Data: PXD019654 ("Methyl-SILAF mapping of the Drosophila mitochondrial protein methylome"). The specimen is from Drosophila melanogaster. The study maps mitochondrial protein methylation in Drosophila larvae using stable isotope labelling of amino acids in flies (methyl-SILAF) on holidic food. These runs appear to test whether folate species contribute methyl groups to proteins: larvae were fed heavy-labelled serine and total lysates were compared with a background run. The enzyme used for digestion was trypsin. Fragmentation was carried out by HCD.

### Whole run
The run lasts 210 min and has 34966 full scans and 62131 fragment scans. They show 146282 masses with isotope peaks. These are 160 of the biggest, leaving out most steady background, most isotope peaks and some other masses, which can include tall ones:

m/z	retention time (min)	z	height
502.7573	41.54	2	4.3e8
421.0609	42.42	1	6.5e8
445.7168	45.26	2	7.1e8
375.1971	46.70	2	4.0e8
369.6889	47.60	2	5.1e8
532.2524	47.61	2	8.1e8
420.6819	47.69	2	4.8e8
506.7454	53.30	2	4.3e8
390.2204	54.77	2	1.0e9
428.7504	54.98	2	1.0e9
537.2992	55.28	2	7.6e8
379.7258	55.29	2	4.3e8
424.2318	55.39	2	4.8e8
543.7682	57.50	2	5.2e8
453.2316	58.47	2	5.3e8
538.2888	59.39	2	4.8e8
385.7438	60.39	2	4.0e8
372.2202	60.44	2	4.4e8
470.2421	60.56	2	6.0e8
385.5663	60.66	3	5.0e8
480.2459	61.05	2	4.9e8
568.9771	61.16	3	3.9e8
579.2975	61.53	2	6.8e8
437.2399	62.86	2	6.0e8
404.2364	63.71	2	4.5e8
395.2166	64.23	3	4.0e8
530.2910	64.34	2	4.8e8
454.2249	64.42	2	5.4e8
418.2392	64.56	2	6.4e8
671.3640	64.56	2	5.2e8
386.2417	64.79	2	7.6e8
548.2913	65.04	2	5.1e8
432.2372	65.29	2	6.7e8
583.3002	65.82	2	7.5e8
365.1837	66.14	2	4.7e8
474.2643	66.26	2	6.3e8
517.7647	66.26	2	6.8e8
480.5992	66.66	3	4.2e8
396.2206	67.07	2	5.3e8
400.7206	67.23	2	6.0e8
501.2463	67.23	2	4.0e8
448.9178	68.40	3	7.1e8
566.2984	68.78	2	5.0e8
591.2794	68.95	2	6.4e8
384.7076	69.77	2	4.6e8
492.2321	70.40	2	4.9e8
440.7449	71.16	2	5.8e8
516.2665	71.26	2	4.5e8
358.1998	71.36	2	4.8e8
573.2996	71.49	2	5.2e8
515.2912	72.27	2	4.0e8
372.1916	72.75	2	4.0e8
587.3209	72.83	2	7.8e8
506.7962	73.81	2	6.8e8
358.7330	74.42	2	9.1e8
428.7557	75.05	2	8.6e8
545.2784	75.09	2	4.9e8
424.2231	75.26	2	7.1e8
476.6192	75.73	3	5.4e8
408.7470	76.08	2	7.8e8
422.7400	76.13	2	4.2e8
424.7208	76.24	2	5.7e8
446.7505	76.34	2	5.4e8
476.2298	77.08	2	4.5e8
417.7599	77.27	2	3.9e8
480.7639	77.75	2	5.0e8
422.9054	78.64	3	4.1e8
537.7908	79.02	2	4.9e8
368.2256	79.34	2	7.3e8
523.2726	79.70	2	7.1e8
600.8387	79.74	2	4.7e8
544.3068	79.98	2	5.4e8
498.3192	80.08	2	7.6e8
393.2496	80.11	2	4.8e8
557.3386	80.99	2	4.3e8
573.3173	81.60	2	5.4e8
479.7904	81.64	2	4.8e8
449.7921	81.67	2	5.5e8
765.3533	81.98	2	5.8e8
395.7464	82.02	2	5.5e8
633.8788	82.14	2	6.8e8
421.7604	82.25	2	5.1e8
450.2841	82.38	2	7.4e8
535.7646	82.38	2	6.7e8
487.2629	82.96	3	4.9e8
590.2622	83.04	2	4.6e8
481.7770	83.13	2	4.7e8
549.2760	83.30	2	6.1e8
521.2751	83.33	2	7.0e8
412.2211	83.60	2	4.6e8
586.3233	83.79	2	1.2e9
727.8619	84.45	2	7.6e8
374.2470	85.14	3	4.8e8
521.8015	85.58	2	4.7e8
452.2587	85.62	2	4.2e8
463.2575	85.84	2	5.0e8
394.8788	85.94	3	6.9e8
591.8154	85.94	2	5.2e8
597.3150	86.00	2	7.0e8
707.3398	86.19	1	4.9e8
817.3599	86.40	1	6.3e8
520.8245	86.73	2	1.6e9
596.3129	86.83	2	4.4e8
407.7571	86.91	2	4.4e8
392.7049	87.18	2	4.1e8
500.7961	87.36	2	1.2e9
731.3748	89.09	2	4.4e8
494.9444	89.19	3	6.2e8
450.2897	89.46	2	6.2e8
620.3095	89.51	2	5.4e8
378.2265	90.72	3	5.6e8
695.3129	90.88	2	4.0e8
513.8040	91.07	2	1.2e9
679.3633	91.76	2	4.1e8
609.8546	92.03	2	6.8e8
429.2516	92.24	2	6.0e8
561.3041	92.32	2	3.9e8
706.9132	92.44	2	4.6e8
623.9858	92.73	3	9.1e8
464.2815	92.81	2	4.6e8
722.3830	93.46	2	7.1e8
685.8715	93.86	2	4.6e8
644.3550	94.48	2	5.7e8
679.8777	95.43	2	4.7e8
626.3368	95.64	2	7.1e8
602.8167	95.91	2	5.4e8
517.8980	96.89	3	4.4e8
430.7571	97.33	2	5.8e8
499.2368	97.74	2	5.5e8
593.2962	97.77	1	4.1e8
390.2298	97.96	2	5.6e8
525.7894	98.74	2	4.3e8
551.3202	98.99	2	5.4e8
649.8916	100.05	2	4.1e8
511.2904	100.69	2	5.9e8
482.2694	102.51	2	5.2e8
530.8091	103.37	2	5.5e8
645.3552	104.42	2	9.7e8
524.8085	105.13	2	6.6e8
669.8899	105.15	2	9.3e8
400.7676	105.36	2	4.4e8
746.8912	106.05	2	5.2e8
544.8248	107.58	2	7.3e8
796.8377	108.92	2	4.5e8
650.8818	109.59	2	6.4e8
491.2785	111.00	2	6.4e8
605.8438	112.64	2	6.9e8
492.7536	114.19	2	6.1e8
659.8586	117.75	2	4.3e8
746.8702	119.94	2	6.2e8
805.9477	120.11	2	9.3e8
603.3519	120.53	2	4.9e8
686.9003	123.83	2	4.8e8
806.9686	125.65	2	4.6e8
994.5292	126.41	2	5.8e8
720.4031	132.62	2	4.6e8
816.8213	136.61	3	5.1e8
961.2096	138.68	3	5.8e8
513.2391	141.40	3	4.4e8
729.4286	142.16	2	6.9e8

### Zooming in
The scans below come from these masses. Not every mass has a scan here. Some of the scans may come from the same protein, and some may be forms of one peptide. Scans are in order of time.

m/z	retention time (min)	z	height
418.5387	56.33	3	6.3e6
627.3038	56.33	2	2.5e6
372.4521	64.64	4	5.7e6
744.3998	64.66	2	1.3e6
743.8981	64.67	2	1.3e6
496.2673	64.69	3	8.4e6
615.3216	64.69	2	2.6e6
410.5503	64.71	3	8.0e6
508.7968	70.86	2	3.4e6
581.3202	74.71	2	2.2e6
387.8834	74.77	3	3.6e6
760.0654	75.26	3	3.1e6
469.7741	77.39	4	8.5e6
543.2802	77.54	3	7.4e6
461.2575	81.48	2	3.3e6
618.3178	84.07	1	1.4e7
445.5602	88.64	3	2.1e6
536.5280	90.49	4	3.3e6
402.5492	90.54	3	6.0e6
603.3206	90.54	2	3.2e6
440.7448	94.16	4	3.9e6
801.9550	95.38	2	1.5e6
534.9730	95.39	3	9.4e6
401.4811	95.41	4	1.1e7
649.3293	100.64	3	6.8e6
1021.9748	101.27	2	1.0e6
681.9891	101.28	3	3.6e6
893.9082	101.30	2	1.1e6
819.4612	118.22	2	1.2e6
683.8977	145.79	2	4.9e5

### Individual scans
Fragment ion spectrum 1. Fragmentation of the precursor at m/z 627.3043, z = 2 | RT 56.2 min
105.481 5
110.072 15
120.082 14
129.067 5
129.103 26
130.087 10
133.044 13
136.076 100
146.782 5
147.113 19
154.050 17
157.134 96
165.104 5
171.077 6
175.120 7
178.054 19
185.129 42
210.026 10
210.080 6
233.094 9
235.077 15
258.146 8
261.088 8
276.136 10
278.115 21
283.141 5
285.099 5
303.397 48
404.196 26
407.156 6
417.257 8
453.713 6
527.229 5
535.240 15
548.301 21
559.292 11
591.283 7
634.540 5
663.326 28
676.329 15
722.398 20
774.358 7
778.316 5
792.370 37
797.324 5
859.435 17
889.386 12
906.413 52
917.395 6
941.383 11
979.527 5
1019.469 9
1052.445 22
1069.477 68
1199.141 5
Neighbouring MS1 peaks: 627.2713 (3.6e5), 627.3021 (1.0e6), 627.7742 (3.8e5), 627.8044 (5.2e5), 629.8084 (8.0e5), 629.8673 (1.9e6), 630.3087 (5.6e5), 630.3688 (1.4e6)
Fragment annotation: 147.113: y1 +K, 417.257: y3 +NR, 548.301: y4 +M, 663.326: y5 +D, 792.370: y6 +E, 906.413: y7 +N, 453.713: y7++, 1069.477: y8 +Y, 535.240: y8++, 185.129: b2 +AI, 591.283: b5 +YNE, 129.103: y1-H2O, 130.087: y1-NH3, 774.358: y6-H2O, 889.386: y7-NH3, 1052.445: y8-NH3, 157.134: a2, 278.115: int YN, 407.156: int YNE, 136.076: Imm-Y
ID: AIYNEDMNRK
Confidence: 99%
Also possible: -

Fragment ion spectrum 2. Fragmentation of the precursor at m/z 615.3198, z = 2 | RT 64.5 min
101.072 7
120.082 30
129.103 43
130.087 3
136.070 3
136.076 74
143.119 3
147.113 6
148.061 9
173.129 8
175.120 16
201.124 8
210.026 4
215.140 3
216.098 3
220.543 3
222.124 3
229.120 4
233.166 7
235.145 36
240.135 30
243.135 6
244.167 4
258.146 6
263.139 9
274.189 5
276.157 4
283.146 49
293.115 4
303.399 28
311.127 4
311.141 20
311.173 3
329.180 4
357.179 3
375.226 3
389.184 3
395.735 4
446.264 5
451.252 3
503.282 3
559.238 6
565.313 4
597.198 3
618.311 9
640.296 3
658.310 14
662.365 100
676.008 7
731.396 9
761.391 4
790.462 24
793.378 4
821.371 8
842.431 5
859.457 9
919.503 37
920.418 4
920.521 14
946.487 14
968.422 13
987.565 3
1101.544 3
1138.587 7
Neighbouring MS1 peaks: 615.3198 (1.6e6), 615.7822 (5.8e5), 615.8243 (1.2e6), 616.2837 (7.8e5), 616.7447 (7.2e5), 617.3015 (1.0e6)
Fragment annotation: 175.120: y1 +R, 274.189: y2 +V, 565.313: y4 +YQ, 662.365: y5 +P, 790.462: y6 +K, 395.735: y6++, 919.503: y7 +E, 311.141: b2 +FY, 451.252: y7-H2O++, 283.146: a2, 240.135: int EK-H2O, 258.146: int EK, 293.115: int YE, 389.184: int PYQ, 101.072: Imm-Q, 120.082: Imm-F, 136.076: Imm-Y
ID: FYEKPYQVR
Confidence: 99%
Also possible: -

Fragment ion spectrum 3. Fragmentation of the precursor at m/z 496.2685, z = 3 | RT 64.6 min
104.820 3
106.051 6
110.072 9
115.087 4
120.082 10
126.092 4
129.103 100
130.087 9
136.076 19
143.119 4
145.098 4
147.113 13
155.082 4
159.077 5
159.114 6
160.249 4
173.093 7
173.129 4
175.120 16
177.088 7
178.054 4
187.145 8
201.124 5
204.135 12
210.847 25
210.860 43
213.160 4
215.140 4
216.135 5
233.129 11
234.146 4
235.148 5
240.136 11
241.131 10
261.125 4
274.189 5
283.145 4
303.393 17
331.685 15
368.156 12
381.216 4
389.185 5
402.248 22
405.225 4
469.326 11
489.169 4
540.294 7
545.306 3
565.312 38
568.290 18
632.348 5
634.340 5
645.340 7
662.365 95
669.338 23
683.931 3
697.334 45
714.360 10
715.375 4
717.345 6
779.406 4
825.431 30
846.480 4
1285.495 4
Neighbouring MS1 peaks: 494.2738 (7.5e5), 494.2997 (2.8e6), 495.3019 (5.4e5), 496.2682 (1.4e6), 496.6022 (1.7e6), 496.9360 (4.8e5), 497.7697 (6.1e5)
Compared with scan 2, this peptide measures about 257.16 Da heavier. The peaks in common include scan 2's y1, y2, y4 and y5. Shifted by that mass: that scan's b2 to 568.290 (b4 here).
Fragment annotation: 175.120: y1 +R, 274.189: y2 +V, 402.248: y3 +Q, 565.312: y4 +Y, 662.365: y5 +P, 331.685: y5++, 405.225: b3 +TRF, 568.290: b4 +Y, 697.334: b5 +E, 825.431: b6 +K, 645.340: y5-NH3, 241.131: b2-NH3, 540.294: a4, 669.338: a5, 233.129: int PY-CO, 261.125: int PY, 389.185: int PYQ, 120.082: Imm-F, 136.076: Imm-Y
ID: TRFYEKPYQVR
Confidence: 99%
Also possible: -

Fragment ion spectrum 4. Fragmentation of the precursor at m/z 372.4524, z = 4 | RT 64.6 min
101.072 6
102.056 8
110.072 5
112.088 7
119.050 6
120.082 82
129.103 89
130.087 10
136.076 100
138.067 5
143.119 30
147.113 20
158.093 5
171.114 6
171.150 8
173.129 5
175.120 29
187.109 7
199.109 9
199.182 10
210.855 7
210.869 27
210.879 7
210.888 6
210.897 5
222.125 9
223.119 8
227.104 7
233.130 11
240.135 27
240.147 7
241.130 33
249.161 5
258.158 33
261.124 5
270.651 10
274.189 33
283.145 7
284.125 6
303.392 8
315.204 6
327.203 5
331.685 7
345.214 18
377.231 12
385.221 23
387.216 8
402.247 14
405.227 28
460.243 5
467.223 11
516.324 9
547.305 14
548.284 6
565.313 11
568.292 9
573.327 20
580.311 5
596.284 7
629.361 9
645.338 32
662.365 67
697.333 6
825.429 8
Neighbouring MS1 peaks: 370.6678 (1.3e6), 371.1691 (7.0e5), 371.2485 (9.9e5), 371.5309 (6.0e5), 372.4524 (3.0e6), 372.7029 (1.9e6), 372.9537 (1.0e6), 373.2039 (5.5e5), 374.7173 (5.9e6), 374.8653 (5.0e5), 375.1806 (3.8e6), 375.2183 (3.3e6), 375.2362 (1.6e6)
The same neutral mass as scan 3, at another charge and at about the same time. Recurring here: that scan's b5, b6, y1, y2, y3, y4, y5 and y5++.
Fragment annotation: 175.120: y1 +R, 274.189: y2 +V, 402.247: y3 +Q, 565.313: y4 +Y, 662.365: y5 +P, 331.685: y5++, 258.158: b2 +TR, 405.227: b3 +F, 568.292: b4 +Y, 697.333: b5 +E, 825.429: b6 +K, 158.093: y1-NH3, 385.221: y3-NH3, 547.305: y4-H2O, 548.284: y4-NH3, 645.338: y5-NH3, 240.147: b2-H2O, 241.130: b2-NH3, 387.216: b3-H2O, 377.231: a3, 233.130: int PY-CO, 261.124: int PY, 596.284: int RFYE, 101.072: Imm-Q, 102.056: Imm-E, 112.088: Imm-R-NH3, 120.082: Imm-F, 136.076: Imm-Y
ID: TRFYEKPYQVR
Confidence: 99%
Also possible: -

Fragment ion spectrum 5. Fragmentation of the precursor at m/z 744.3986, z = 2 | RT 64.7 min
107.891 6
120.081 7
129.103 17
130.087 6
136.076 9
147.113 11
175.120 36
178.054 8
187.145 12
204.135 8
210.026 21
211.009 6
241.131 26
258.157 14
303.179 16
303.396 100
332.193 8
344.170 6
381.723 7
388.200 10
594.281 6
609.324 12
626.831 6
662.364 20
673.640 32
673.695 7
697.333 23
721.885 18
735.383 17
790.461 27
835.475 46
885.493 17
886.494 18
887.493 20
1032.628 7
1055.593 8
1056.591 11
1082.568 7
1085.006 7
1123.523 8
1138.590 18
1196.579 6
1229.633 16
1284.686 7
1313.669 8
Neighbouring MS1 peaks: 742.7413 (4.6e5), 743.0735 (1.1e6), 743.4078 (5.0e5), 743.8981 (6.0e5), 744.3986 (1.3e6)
Fragment annotation: 175.120: y1 +R, 662.364: y5, 790.461: y6 +K, 1082.568: y8 +YE, 1229.633: y9 +F, 258.157: b2 +TR, 697.333: b5 +FYE, 241.131: b2-NH3, 388.200: b3-NH3, 1196.579: b9-NH3, 735.383: precursor-NH3++, 120.081: Imm-F, 136.076: Imm-Y
ID: TRFYEKPYQVR as its M+1 isotope
Confidence: 99%
Also possible: -

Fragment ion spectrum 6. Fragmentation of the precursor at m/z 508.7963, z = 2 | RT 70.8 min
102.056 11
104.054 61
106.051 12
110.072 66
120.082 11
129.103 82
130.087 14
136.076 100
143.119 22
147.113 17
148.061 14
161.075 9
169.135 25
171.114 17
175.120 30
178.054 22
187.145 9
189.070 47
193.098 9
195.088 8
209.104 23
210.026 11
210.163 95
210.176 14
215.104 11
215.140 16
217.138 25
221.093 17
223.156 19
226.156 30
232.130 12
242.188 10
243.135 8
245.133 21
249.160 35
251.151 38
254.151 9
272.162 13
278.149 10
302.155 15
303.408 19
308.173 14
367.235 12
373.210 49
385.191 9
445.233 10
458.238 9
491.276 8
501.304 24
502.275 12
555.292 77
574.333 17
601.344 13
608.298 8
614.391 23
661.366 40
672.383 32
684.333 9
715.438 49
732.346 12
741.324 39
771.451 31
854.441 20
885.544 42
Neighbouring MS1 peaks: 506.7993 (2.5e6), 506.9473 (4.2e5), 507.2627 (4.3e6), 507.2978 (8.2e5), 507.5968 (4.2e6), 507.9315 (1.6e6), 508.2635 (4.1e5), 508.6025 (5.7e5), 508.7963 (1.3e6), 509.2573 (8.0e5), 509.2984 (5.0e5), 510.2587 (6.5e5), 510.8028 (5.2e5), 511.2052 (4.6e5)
Fragment annotation: 148.061: y1 +E, 373.210: y3 +PK, 501.304: y4 +K, 614.391: y5 +L, 715.438: y6 +T, 885.544: y8 +GL, 189.070: b2 +MG, 302.155: b3 +L, 385.191: b4-H2O, 161.075: a2, 254.151: int GLT-H2O, 272.162: int GLT, 102.056: Imm-E, 104.054: Imm-M
ID: MGLTLKPKE
Confidence: 99%
Also possible: -
Probable co-eluting peptide: YGLEPPGER (2+, m/z 509.26): 175.120: y1, 221.093: b2, 458.238: y4, 555.292: y5, 684.333: y6, 854.441: y8

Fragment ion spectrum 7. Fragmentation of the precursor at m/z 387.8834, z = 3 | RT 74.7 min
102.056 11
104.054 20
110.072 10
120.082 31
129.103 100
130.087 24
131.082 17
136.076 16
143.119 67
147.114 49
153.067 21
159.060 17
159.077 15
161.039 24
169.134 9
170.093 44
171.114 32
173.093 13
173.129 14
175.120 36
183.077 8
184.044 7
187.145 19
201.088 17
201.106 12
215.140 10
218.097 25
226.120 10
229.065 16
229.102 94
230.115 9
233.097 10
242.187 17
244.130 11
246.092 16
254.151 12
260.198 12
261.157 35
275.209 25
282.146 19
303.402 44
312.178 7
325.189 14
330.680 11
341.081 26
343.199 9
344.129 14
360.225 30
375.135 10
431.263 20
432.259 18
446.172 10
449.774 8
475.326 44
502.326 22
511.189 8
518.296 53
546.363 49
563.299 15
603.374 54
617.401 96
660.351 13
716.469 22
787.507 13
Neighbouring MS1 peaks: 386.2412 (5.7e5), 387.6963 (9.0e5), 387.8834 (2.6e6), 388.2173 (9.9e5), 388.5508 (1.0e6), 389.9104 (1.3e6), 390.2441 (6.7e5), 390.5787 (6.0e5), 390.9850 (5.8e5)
Fragment annotation: 147.114: y1 +K, 275.209: y2 +K, 475.326: y4 +SL, 546.363: y5 +A, 617.401: y6 +A, 716.469: y7 +V, 787.507: y8 +A, 246.092: b2 +NM, 375.135: b3 +E, 446.172: b4 +A, 129.103: y1-H2O, 130.087: y1-NH3, 449.774: y9-H2O++, 229.065: b2-NH3, 218.097: a2, 230.115: int AAS, 343.199: int AASL, 102.056: Imm-E, 104.054: Imm-M
ID: NMEAVAASLKK
Confidence: 99%
Also possible: -

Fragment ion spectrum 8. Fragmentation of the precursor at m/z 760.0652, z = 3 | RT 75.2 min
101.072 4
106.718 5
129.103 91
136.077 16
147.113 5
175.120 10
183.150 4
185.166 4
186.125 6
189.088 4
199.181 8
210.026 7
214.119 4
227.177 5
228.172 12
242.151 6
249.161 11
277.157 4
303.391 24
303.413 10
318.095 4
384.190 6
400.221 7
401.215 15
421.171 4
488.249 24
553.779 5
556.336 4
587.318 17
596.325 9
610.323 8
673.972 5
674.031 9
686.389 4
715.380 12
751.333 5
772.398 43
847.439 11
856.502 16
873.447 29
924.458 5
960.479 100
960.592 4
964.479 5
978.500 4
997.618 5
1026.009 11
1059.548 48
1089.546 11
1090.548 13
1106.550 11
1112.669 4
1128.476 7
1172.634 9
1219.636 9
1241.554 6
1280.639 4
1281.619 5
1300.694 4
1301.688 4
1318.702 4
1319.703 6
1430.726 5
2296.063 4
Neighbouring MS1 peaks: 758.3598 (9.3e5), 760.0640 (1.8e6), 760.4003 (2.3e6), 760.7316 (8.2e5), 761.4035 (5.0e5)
Fragment annotation: 175.120: y1 +R, 401.215: y3 +PE, 488.249: y4 +S, 587.318: y5 +V, 715.380: y6 +Q, 772.398: y7 +G, 873.447: y8 +T, 960.479: y9 +S, 1059.548: y10 +V, 1172.634: y11 +I, 1300.694: y12 +Q, 1026.009: y19++, 228.172: b2 +VK, 400.221: b4 +GD, 686.389: b7 +TGK, 978.500: b9 +YE, 1106.550: b10 +Q, 553.779: b10++, 1219.636: b11 +I, 610.323: b11++, 1318.702: b12 +V, 384.190: y3-NH3, 1301.688: b12-NH3, 186.125: int KG, 189.088: int ST, 242.151: int QI, 421.171: int YEQ, 101.072: Imm-Q, 136.077: Imm-Y
ID: VKGDTGKYEQIVSTGQVSPER
Confidence: 98%
Also possible: -

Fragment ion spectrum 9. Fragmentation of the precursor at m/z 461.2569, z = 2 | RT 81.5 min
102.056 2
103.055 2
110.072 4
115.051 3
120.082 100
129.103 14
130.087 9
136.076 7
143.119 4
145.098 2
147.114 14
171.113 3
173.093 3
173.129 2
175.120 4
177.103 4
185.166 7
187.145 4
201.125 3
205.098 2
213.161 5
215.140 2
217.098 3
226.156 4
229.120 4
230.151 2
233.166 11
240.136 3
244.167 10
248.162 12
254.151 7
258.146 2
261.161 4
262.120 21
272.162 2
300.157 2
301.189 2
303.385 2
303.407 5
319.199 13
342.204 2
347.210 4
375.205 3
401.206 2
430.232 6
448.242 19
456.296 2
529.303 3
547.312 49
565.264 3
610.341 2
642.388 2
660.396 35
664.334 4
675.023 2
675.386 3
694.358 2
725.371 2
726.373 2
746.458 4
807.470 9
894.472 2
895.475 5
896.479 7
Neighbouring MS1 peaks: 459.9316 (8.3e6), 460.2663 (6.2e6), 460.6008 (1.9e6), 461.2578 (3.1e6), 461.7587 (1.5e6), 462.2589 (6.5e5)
Fragment annotation: 147.114: y1 +K, 248.162: y2 +T, 319.199: y3 +A, 448.242: y4 +E, 547.312: y5 +V, 660.396: y6 +L, 807.470: y7 +F, 115.051: b2 +GG, 262.120: b3 +F, 375.205: b4 +L, 129.103: y1-H2O, 130.087: y1-NH3, 230.151: y2-H2O, 301.189: y3-H2O, 430.232: y4-H2O, 529.303: y5-H2O, 642.388: y6-H2O, 347.210: a4, 145.098: int AT-CO, 173.093: int AT, 177.103: int GF-CO, 185.166: int LV-CO, 201.125: int VE-CO, 205.098: int GF, 213.161: int LV, 229.120: int VE, 233.166: int FL-CO, 261.161: int FL, 300.157: int VEA, 342.204: int LVE, 401.206: int VEAT, 102.056: Imm-E, 120.082: Imm-F
ID: GGFLVEATK
Confidence: 99%
Also possible: -

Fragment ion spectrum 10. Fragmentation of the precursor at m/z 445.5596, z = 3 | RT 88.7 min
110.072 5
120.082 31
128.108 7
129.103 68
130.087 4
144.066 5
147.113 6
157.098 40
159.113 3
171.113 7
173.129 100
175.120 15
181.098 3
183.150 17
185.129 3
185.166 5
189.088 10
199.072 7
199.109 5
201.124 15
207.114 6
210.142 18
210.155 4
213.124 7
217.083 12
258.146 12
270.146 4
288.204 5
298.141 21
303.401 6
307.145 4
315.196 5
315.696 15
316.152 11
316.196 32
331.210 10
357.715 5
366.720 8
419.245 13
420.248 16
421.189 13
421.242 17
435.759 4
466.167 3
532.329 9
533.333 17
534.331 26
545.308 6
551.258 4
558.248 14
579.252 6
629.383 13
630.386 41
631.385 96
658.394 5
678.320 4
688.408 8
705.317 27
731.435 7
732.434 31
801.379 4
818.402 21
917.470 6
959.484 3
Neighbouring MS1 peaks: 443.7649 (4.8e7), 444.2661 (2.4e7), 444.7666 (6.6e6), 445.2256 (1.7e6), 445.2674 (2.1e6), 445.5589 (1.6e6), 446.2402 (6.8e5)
Fragment annotation: 147.113: y1 +K, 307.145: y2 +C[Carbamidomethyl], 421.189: y3 +N, 558.248: y4 +H, 705.317: y5 +F, 818.402: y6 +I, 917.470: y7 +V, 201.124: b2 +SI, 316.152: b3 +D, 129.103: y1-H2O, 130.087: y1-NH3, 801.379: y6-NH3, 298.141: b3-H2O, 173.129: a2, 110.072: Imm-H, 120.082: Imm-F
ID: SIDTVIFHNC[Carbamidomethyl]K as its M+1 isotope
Confidence: 99%
Also possible: -

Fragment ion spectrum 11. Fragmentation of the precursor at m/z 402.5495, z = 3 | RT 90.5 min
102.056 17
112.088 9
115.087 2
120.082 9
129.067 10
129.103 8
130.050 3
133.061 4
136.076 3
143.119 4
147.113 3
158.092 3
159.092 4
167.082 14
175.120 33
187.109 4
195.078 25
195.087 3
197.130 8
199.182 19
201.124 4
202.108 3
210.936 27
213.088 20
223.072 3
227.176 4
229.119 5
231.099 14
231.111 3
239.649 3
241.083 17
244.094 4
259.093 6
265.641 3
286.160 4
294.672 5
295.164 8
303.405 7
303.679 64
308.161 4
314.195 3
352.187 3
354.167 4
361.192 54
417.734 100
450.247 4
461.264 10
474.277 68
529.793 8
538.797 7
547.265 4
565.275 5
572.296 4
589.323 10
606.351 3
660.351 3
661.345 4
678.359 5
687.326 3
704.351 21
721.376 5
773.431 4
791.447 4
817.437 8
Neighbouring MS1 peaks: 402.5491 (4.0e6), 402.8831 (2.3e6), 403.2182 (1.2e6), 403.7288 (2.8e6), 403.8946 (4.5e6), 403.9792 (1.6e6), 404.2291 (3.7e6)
Fragment annotation: 175.120: y1 +R, 239.649: y3++ +FR, 606.351: y4 +Q, 303.679: y4++, 721.376: y5 +D, 361.192: y5++, 417.734: y6++ +L, 474.277: y7++ +L, 538.797: y8++ +E, 259.093: b2 +EE, 158.092: y1-NH3, 314.195: y2-NH3, 461.264: y3-NH3, 589.323: y4-NH3, 295.164: y4-NH3++, 704.351: y5-NH3, 352.187: y5-H2O++, 817.437: y6-NH3, 529.793: y8-H2O++, 241.083: b2-H2O, 354.167: b3-H2O, 102.056: a1, 231.099: a2, 199.182: int LL-CO, 201.124: int LD-CO, 227.176: int LL, 229.119: int LD, 244.094: int DQ, 547.265: int DQFR, 112.088: Imm-R-NH3, 120.082: Imm-F
ID: EELLDQFRR
Confidence: 99%
Also possible: -

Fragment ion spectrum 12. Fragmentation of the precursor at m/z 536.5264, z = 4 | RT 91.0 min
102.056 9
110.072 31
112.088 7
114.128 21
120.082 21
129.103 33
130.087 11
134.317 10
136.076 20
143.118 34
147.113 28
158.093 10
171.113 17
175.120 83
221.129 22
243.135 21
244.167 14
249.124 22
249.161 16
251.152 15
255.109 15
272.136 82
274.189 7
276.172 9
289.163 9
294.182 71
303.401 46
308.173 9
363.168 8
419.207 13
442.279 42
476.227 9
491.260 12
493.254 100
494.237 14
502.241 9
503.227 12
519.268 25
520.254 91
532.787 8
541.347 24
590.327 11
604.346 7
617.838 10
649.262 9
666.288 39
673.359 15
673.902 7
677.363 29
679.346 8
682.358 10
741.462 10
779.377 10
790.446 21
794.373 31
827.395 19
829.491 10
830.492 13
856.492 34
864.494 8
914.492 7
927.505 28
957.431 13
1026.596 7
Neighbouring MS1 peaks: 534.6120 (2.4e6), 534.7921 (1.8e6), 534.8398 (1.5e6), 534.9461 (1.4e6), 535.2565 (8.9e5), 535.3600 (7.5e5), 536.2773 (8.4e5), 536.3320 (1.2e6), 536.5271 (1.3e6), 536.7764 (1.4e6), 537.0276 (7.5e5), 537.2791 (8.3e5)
Fragment annotation: 175.120: y1 +R, 590.327: y5, 677.363: y6 +S, 790.446: y7 +I, 927.505: y8 +H, 532.787: y9++ +H, 617.838: y11++ +GL, 682.358: y12++ +E, 251.152: b2 +HL, 494.237: b4 +EN, 666.288: b6 +DG, 779.377: b7 +L, 158.093: y1-NH3, 673.359: y12-H2O++, 476.227: b4-H2O, 649.262: b6-NH3, 308.173: int GLH, 102.056: Imm-E, 110.072: Imm-H, 112.088: Imm-R-NH3
ID: HLENDGLEGLHHISSSLQR as its M+1 isotope
Confidence: 99%
Also possible: -

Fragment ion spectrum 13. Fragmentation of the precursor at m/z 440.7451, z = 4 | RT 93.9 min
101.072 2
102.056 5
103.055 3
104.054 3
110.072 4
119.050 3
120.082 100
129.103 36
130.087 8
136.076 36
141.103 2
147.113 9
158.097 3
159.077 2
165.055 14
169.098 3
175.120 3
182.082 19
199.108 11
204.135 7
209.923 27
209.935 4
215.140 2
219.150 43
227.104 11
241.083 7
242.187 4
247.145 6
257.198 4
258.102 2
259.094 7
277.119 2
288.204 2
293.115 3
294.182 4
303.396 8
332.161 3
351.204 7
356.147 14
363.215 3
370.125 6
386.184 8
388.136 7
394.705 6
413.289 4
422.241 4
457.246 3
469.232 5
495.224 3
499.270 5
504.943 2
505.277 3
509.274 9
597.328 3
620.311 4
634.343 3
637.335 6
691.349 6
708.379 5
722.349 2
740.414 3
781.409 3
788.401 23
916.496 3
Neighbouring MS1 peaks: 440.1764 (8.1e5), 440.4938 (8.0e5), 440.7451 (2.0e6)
Fragment annotation: 147.113: y1 +K, 294.182: y2 +F, 457.246: y3 +Y, 620.311: y4 +Y, 691.349: y5 +A, 788.401: y6 +P, 394.705: y6++, 916.496: y7 +K, 708.379: y11++, 504.943: y12+++ +P, 247.145: b2 +FV, 422.241: b7++, 129.103: y1-H2O, 130.087: y1-NH3, 219.150: a2, 141.103: int PA-CO, 169.098: int PA, 199.108: int PE-CO, 227.104: int PE, 241.083: int EE-H2O, 242.187: int IK, 257.198: int KK, 259.094: int EE, 332.161: int PAY, 356.147: int PEE, 469.232: int PEEI, 495.224: int PAYY, 597.328: int PEEIK, 102.056: Imm-E, 120.082: Imm-F, 136.076: Imm-Y, 505.277: y12+++ iso1
ID: FVPEEIKKPAYYFK as its M+1 isotope
Confidence: 99%
Also possible: -

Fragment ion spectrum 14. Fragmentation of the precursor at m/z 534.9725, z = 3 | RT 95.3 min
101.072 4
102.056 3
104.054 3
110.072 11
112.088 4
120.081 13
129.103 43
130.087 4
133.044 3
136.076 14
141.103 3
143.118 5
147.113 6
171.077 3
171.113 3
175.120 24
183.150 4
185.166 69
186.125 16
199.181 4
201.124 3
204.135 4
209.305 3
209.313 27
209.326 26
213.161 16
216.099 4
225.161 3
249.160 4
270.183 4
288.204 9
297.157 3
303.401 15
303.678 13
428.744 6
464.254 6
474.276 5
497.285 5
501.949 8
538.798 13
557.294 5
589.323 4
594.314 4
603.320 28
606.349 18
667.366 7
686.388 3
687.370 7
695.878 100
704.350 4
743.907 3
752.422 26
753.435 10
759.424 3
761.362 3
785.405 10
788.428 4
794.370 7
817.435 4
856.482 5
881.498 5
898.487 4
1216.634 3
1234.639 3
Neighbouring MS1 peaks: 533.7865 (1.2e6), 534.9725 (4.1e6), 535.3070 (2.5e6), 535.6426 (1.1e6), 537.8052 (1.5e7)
Compared with scan 11, this peptide measures about 397.27 Da heavier. Recurring here: scan 11's y1, y4, y4++, y7++ and y8++.
Fragment annotation: 175.120: y1 +R, 606.349: y4 +QFR, 303.678: y4++, 474.276: y7++ +LLD, 538.798: y8++ +E, 603.320: y9++ +E, 667.366: y10++ +K, 695.878: y11++ +G, 464.254: y11+++, 752.422: y12++ +L, 501.949: y12+++, 213.161: b2 +VL, 270.183: b3 +G, 589.323: y4-NH3, 704.350: y5-NH3, 817.435: y6-NH3, 594.314: y9-H2O++, 687.370: y11-NH3++, 743.907: y12-NH3++, 185.166: a2, 143.118: int LG-CO, 171.113: int LG, 186.125: int GK, 101.072: Imm-Q, 102.056: Imm-E, 112.088: Imm-R-NH3, 120.081: Imm-F
ID: VLGKEELLDQFRR
Confidence: 99%
Also possible: -

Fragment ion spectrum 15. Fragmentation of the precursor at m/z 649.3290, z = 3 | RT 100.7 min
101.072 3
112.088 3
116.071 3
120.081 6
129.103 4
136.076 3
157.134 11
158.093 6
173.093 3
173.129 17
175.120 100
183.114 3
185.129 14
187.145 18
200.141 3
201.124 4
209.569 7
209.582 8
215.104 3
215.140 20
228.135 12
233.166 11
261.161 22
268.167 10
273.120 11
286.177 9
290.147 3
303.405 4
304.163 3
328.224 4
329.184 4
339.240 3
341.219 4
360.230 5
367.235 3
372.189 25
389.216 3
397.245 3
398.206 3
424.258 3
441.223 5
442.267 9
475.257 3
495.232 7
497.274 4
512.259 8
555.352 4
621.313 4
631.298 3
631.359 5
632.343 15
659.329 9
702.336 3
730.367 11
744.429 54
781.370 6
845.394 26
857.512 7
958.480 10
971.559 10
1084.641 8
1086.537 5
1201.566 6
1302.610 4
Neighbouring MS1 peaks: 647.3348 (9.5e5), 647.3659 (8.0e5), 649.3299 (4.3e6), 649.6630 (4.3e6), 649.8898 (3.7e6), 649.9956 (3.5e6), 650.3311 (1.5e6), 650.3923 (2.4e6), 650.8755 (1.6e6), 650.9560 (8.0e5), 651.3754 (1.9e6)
Fragment annotation: 175.120: y1 +R, 304.163: y2 +E, 441.223: y3 +H, 512.259: y4 +A, 659.329: y5 +F, 730.367: y6 +A, 845.394: y7 +D, 958.480: y8 +I, 1086.537: y9 +Q, 1201.566: y10 +D, 1302.610: y11 +T, 702.336: y12++ +T, 781.370: y14++ +GT, 185.129: b2 +LA, 286.177: b3 +T, 442.267: b5 +VG, 158.093: y1-NH3, 495.232: y4-NH3, 268.167: b3-H2O, 367.235: b4-H2O, 424.258: b5-H2O, 157.134: a2, 173.093: int AT, 173.129: int TV-CO, 183.114: int TV-H2O, 201.124: int TV, 329.184: int ATVG, 101.072: Imm-Q, 112.088: Imm-R-NH3, 120.081: Imm-F
ID: LATVGTTTDQIDAFAHER
Confidence: 99%
Also possible: -
Probable co-eluting peptide: TLLNIPATQVTK (2+, m/z 649.89): 215.140: b2, 328.224: b3, 555.352: b5, 744.429: y7, 857.512: y8, 971.559: y9, 1084.641: y10

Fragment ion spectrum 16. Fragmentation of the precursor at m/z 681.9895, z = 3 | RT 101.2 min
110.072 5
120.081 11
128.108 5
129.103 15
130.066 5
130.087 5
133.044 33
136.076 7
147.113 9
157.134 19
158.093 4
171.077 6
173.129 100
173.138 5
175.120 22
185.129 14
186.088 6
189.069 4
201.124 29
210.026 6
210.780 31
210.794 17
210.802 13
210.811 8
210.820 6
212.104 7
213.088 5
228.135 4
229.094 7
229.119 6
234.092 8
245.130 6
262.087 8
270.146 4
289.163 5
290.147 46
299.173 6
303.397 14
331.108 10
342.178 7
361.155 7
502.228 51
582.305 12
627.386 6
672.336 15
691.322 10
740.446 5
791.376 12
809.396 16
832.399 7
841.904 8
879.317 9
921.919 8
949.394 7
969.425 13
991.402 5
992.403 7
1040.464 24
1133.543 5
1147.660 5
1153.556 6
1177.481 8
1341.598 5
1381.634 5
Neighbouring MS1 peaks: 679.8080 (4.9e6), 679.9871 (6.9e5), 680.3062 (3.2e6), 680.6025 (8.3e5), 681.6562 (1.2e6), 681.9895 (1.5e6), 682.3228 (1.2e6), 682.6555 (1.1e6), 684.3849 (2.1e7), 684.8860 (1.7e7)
Fragment annotation: 175.120: y1 +R, 290.147: y2 +D, 502.228: y4 +PD, 672.336: y6 +GI, 809.396: y7 +H, 969.425: y8 +C[Carbamidomethyl], 1040.464: y9 +A, 1153.556: y10 +I, 1381.634: y12 +NN, 691.322: y12++, 791.376: y14++ +SI, 841.904: y15++ +T, 921.919: y16++ +C[Carbamidomethyl], 201.124: b2 +SI, 361.155: b3 +C[Carbamidomethyl], 158.093: y1-NH3, 173.129: a2, 157.134: int IA-CO, 185.129: int IA, 213.088: int PD, 228.135: int IN, 229.094: int NN, 234.092: int C[Carbamidomethyl]T-CO, 262.087: int C[Carbamidomethyl]T, 299.173: int NIA, 342.178: int INN, 110.072: Imm-H, 133.044: Imm-C(cam)
ID: SIC[Carbamidomethyl]TSINNIAC[Carbamidomethyl]HGIPDDR as its M+1 isotope
Confidence: 99%
Also possible: -

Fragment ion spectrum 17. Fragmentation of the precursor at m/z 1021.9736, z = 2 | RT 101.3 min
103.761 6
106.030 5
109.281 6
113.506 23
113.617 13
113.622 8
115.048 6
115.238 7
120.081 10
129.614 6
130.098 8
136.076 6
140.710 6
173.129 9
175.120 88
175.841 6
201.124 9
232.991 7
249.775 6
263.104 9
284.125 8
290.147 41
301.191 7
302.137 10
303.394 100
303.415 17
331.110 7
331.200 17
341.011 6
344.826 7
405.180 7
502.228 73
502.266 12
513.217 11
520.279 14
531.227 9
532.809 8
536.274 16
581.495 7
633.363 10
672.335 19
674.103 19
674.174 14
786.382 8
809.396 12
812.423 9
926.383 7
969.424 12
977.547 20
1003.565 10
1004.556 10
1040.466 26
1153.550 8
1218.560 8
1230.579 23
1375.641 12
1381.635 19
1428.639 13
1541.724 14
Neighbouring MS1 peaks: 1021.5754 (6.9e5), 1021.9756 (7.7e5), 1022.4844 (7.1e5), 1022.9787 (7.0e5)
Fragment annotation: 175.120: y1 +R, 290.147: y2 +D, 405.180: y3 +D, 502.228: y4 +P, 672.335: y6 +GI, 809.396: y7 +H, 969.424: y8 +C[Carbamidomethyl], 1040.466: y9 +A, 1153.550: y10 +I, 1381.635: y12 +NN, 201.124: b2 +SI, 1428.639: b13, 1541.724: b14 +I, 531.227: b5-H2O, 173.129: a2
ID: SIC[Carbamidomethyl]TSINNIAC[Carbamidomethyl]HGIPDDR
Confidence: 99%
Also possible: -

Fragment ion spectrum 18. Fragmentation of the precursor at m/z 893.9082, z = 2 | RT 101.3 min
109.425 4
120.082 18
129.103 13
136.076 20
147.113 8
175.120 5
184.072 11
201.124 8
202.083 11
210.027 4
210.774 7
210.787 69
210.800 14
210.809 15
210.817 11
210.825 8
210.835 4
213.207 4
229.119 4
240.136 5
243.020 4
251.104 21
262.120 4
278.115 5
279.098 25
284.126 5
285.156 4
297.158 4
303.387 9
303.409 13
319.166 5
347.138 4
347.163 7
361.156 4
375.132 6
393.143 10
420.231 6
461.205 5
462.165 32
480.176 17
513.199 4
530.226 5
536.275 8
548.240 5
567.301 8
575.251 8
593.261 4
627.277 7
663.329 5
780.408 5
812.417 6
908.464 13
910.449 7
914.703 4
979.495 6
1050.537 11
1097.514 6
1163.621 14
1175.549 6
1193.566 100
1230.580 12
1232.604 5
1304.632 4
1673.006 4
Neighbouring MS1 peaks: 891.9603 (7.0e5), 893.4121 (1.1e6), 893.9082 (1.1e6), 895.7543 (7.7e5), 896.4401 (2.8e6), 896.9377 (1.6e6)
Fragment annotation: 147.113: y1 +K, 420.231: y3 +C[Carbamidomethyl]I, 567.301: y4 +F, 910.449: y7 +NTQ, 1193.566: y10 +PGE, 279.098: b2 +DY, 393.143: b3 +N, 480.176: b4 +S, 593.261: b5 +L, 129.103: y1-H2O, 1175.549: y10-H2O, 375.132: b3-H2O, 462.165: b4-H2O, 575.251: b5-H2O, 251.104: a2, 184.072: int NS-H2O, 201.124: int SL, 202.083: int NS, 278.115: int YN, 284.126: int PGE, 627.277: int PGENTQ, 120.082: Imm-F, 136.076: Imm-Y
ID: DYNSLPGENTQFC[Carbamidomethyl]IK as its M+1 isotope
Confidence: 90%
Also possible: -

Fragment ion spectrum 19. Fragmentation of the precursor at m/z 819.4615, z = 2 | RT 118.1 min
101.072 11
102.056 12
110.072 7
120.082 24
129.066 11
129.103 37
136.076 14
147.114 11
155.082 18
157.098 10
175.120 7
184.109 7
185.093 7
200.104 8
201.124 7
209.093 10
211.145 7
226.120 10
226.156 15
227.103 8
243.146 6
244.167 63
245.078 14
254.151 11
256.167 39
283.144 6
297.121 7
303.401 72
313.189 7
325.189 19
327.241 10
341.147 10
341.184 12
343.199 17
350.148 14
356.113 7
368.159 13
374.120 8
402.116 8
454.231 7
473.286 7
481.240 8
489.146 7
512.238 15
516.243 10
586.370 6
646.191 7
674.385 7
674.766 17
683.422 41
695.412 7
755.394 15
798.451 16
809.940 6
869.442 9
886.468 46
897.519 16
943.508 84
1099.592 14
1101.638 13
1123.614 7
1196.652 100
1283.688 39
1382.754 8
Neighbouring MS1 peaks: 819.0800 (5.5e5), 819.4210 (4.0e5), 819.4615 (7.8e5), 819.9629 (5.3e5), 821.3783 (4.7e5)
Fragment annotation: 175.120: y1 +R, 473.286: y4 +ALN, 586.370: y5 +I, 943.508: y8 +PME, 1099.592: y10 +GV, 1196.652: y11 +P, 1283.688: y12 +S, 1382.754: y13 +V, 157.098: b2 +VG, 256.167: b3 +V, 695.412: b8, 129.103: a2, 254.151: int PGV, 341.184: int VSPG, 343.199: int GVVS, 102.056: Imm-E
ID: VGVVSPGVPMEIALNR
Confidence: 99%
Also possible: -

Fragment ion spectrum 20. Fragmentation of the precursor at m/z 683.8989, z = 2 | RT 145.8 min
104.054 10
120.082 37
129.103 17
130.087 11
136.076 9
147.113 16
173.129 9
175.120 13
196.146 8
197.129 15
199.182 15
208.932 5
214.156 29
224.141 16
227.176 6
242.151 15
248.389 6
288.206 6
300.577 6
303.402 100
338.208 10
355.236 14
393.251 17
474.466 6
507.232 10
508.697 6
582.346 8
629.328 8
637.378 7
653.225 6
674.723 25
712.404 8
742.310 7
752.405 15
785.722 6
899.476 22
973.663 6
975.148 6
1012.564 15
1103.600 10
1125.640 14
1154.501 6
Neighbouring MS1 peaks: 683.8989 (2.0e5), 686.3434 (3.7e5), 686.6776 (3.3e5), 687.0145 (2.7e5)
Fragment annotation: 147.113: y1 +K, 393.251: y3 +FV, 637.378: y5 +MI, 752.405: y6 +D, 899.476: y7 +F, 1012.564: y8 +I, 1125.640: y9 +L, 242.151: b2 +QL, 355.236: b3 +L, 129.103: y1-H2O, 130.087: y1-NH3, 224.141: b2-H2O, 338.208: b3-NH3, 712.404: b6-H2O, 1103.600: b9-H2O, 214.156: a2, 199.182: int LL-CO, 227.176: int LL, 507.232: int IFDM, 104.054: Imm-M, 120.082: Imm-F
ID: QLLIFDMIFVK
Confidence: 99%
Also possible: -

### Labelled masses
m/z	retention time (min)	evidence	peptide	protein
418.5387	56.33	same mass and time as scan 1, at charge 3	AIYNEDMNRK	mRpS21
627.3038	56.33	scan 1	AIYNEDMNRK	mRpS21
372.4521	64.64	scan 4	TRFYEKPYQVR	mRpS21
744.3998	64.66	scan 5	TRFYEKPYQVR as its M+1 isotope	mRpS21
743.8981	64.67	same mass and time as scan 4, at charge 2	TRFYEKPYQVR	mRpS21
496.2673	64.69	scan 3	TRFYEKPYQVR	mRpS21
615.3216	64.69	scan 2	FYEKPYQVR	mRpS21
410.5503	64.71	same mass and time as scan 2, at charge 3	FYEKPYQVR	mRpS21
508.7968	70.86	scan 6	MGLTLKPKE	IP03290p1 (K7SMK4)
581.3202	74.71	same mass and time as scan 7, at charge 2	NMEAVAASLKK	IP03290p1 (K7SMK4)
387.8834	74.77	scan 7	NMEAVAASLKK	IP03290p1 (K7SMK4)
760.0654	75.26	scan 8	VKGDTGKYEQIVSTGQVSPER	Methionine aminopeptidase (H1UUC3)
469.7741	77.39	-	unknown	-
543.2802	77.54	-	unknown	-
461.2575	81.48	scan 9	GGFLVEATK	Methionine aminopeptidase (H1UUC3)
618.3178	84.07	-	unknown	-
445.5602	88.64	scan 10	SIDTVIFHNC[Carbamidomethyl]K as its M+1 isotope	IP03290p1 (K7SMK4)
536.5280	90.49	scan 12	HLENDGLEGLHHISSSLQR as its M+1 isotope	IP03290p1 (K7SMK4)
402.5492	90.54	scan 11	EELLDQFRR	mRpS21
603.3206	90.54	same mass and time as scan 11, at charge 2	EELLDQFRR	mRpS21
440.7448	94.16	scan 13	FVPEEIKKPAYYFK as its M+1 isotope	Methionine aminopeptidase (H1UUC3)
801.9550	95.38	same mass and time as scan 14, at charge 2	VLGKEELLDQFRR	mRpS21
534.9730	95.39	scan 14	VLGKEELLDQFRR	mRpS21
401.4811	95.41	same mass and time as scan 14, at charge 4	VLGKEELLDQFRR	mRpS21
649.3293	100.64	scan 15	LATVGTTTDQIDAFAHER	Methionine aminopeptidase (H1UUC3)
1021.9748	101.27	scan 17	SIC[Carbamidomethyl]TSINNIAC[Carbamidomethyl]HGIPDDR	Methionine aminopeptidase (H1UUC3)
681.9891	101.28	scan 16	SIC[Carbamidomethyl]TSINNIAC[Carbamidomethyl]HGIPDDR as its M+1 isotope	Methionine aminopeptidase (H1UUC3)
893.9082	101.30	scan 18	DYNSLPGENTQFC[Carbamidomethyl]IK as its M+1 isotope	IP03290p1 (K7SMK4)
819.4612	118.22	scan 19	VGVVSPGVPMEIALNR	Grp170
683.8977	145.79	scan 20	QLLIFDMIFVK	IP03290p1 (K7SMK4)

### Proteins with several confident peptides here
- Scans 1, 2, 3, 4, 5, 11 and 14: 5 peptides of Mitochondrial ribosomal protein S21, isoform A (mRpS21, Q8I0J3). These scans cover residues 28-51 and 61-70 of its 87 residues.
- Scans 6, 7, 10, 12, 18 and 20: 6 peptides of IP03290p1 (CG10731-RA, K7SMK4). These scans cover residues 84-98, 120-149, 174-195 and 207-215 of its 215 residues.
- Scans 8, 9, 13, 15, 16 and 17: 5 peptides of Methionine aminopeptidase (CG5188-RA, H1UUC3). These scans cover residues 31-65, 104-121, 140-157 and 193-201 of its 322 residues.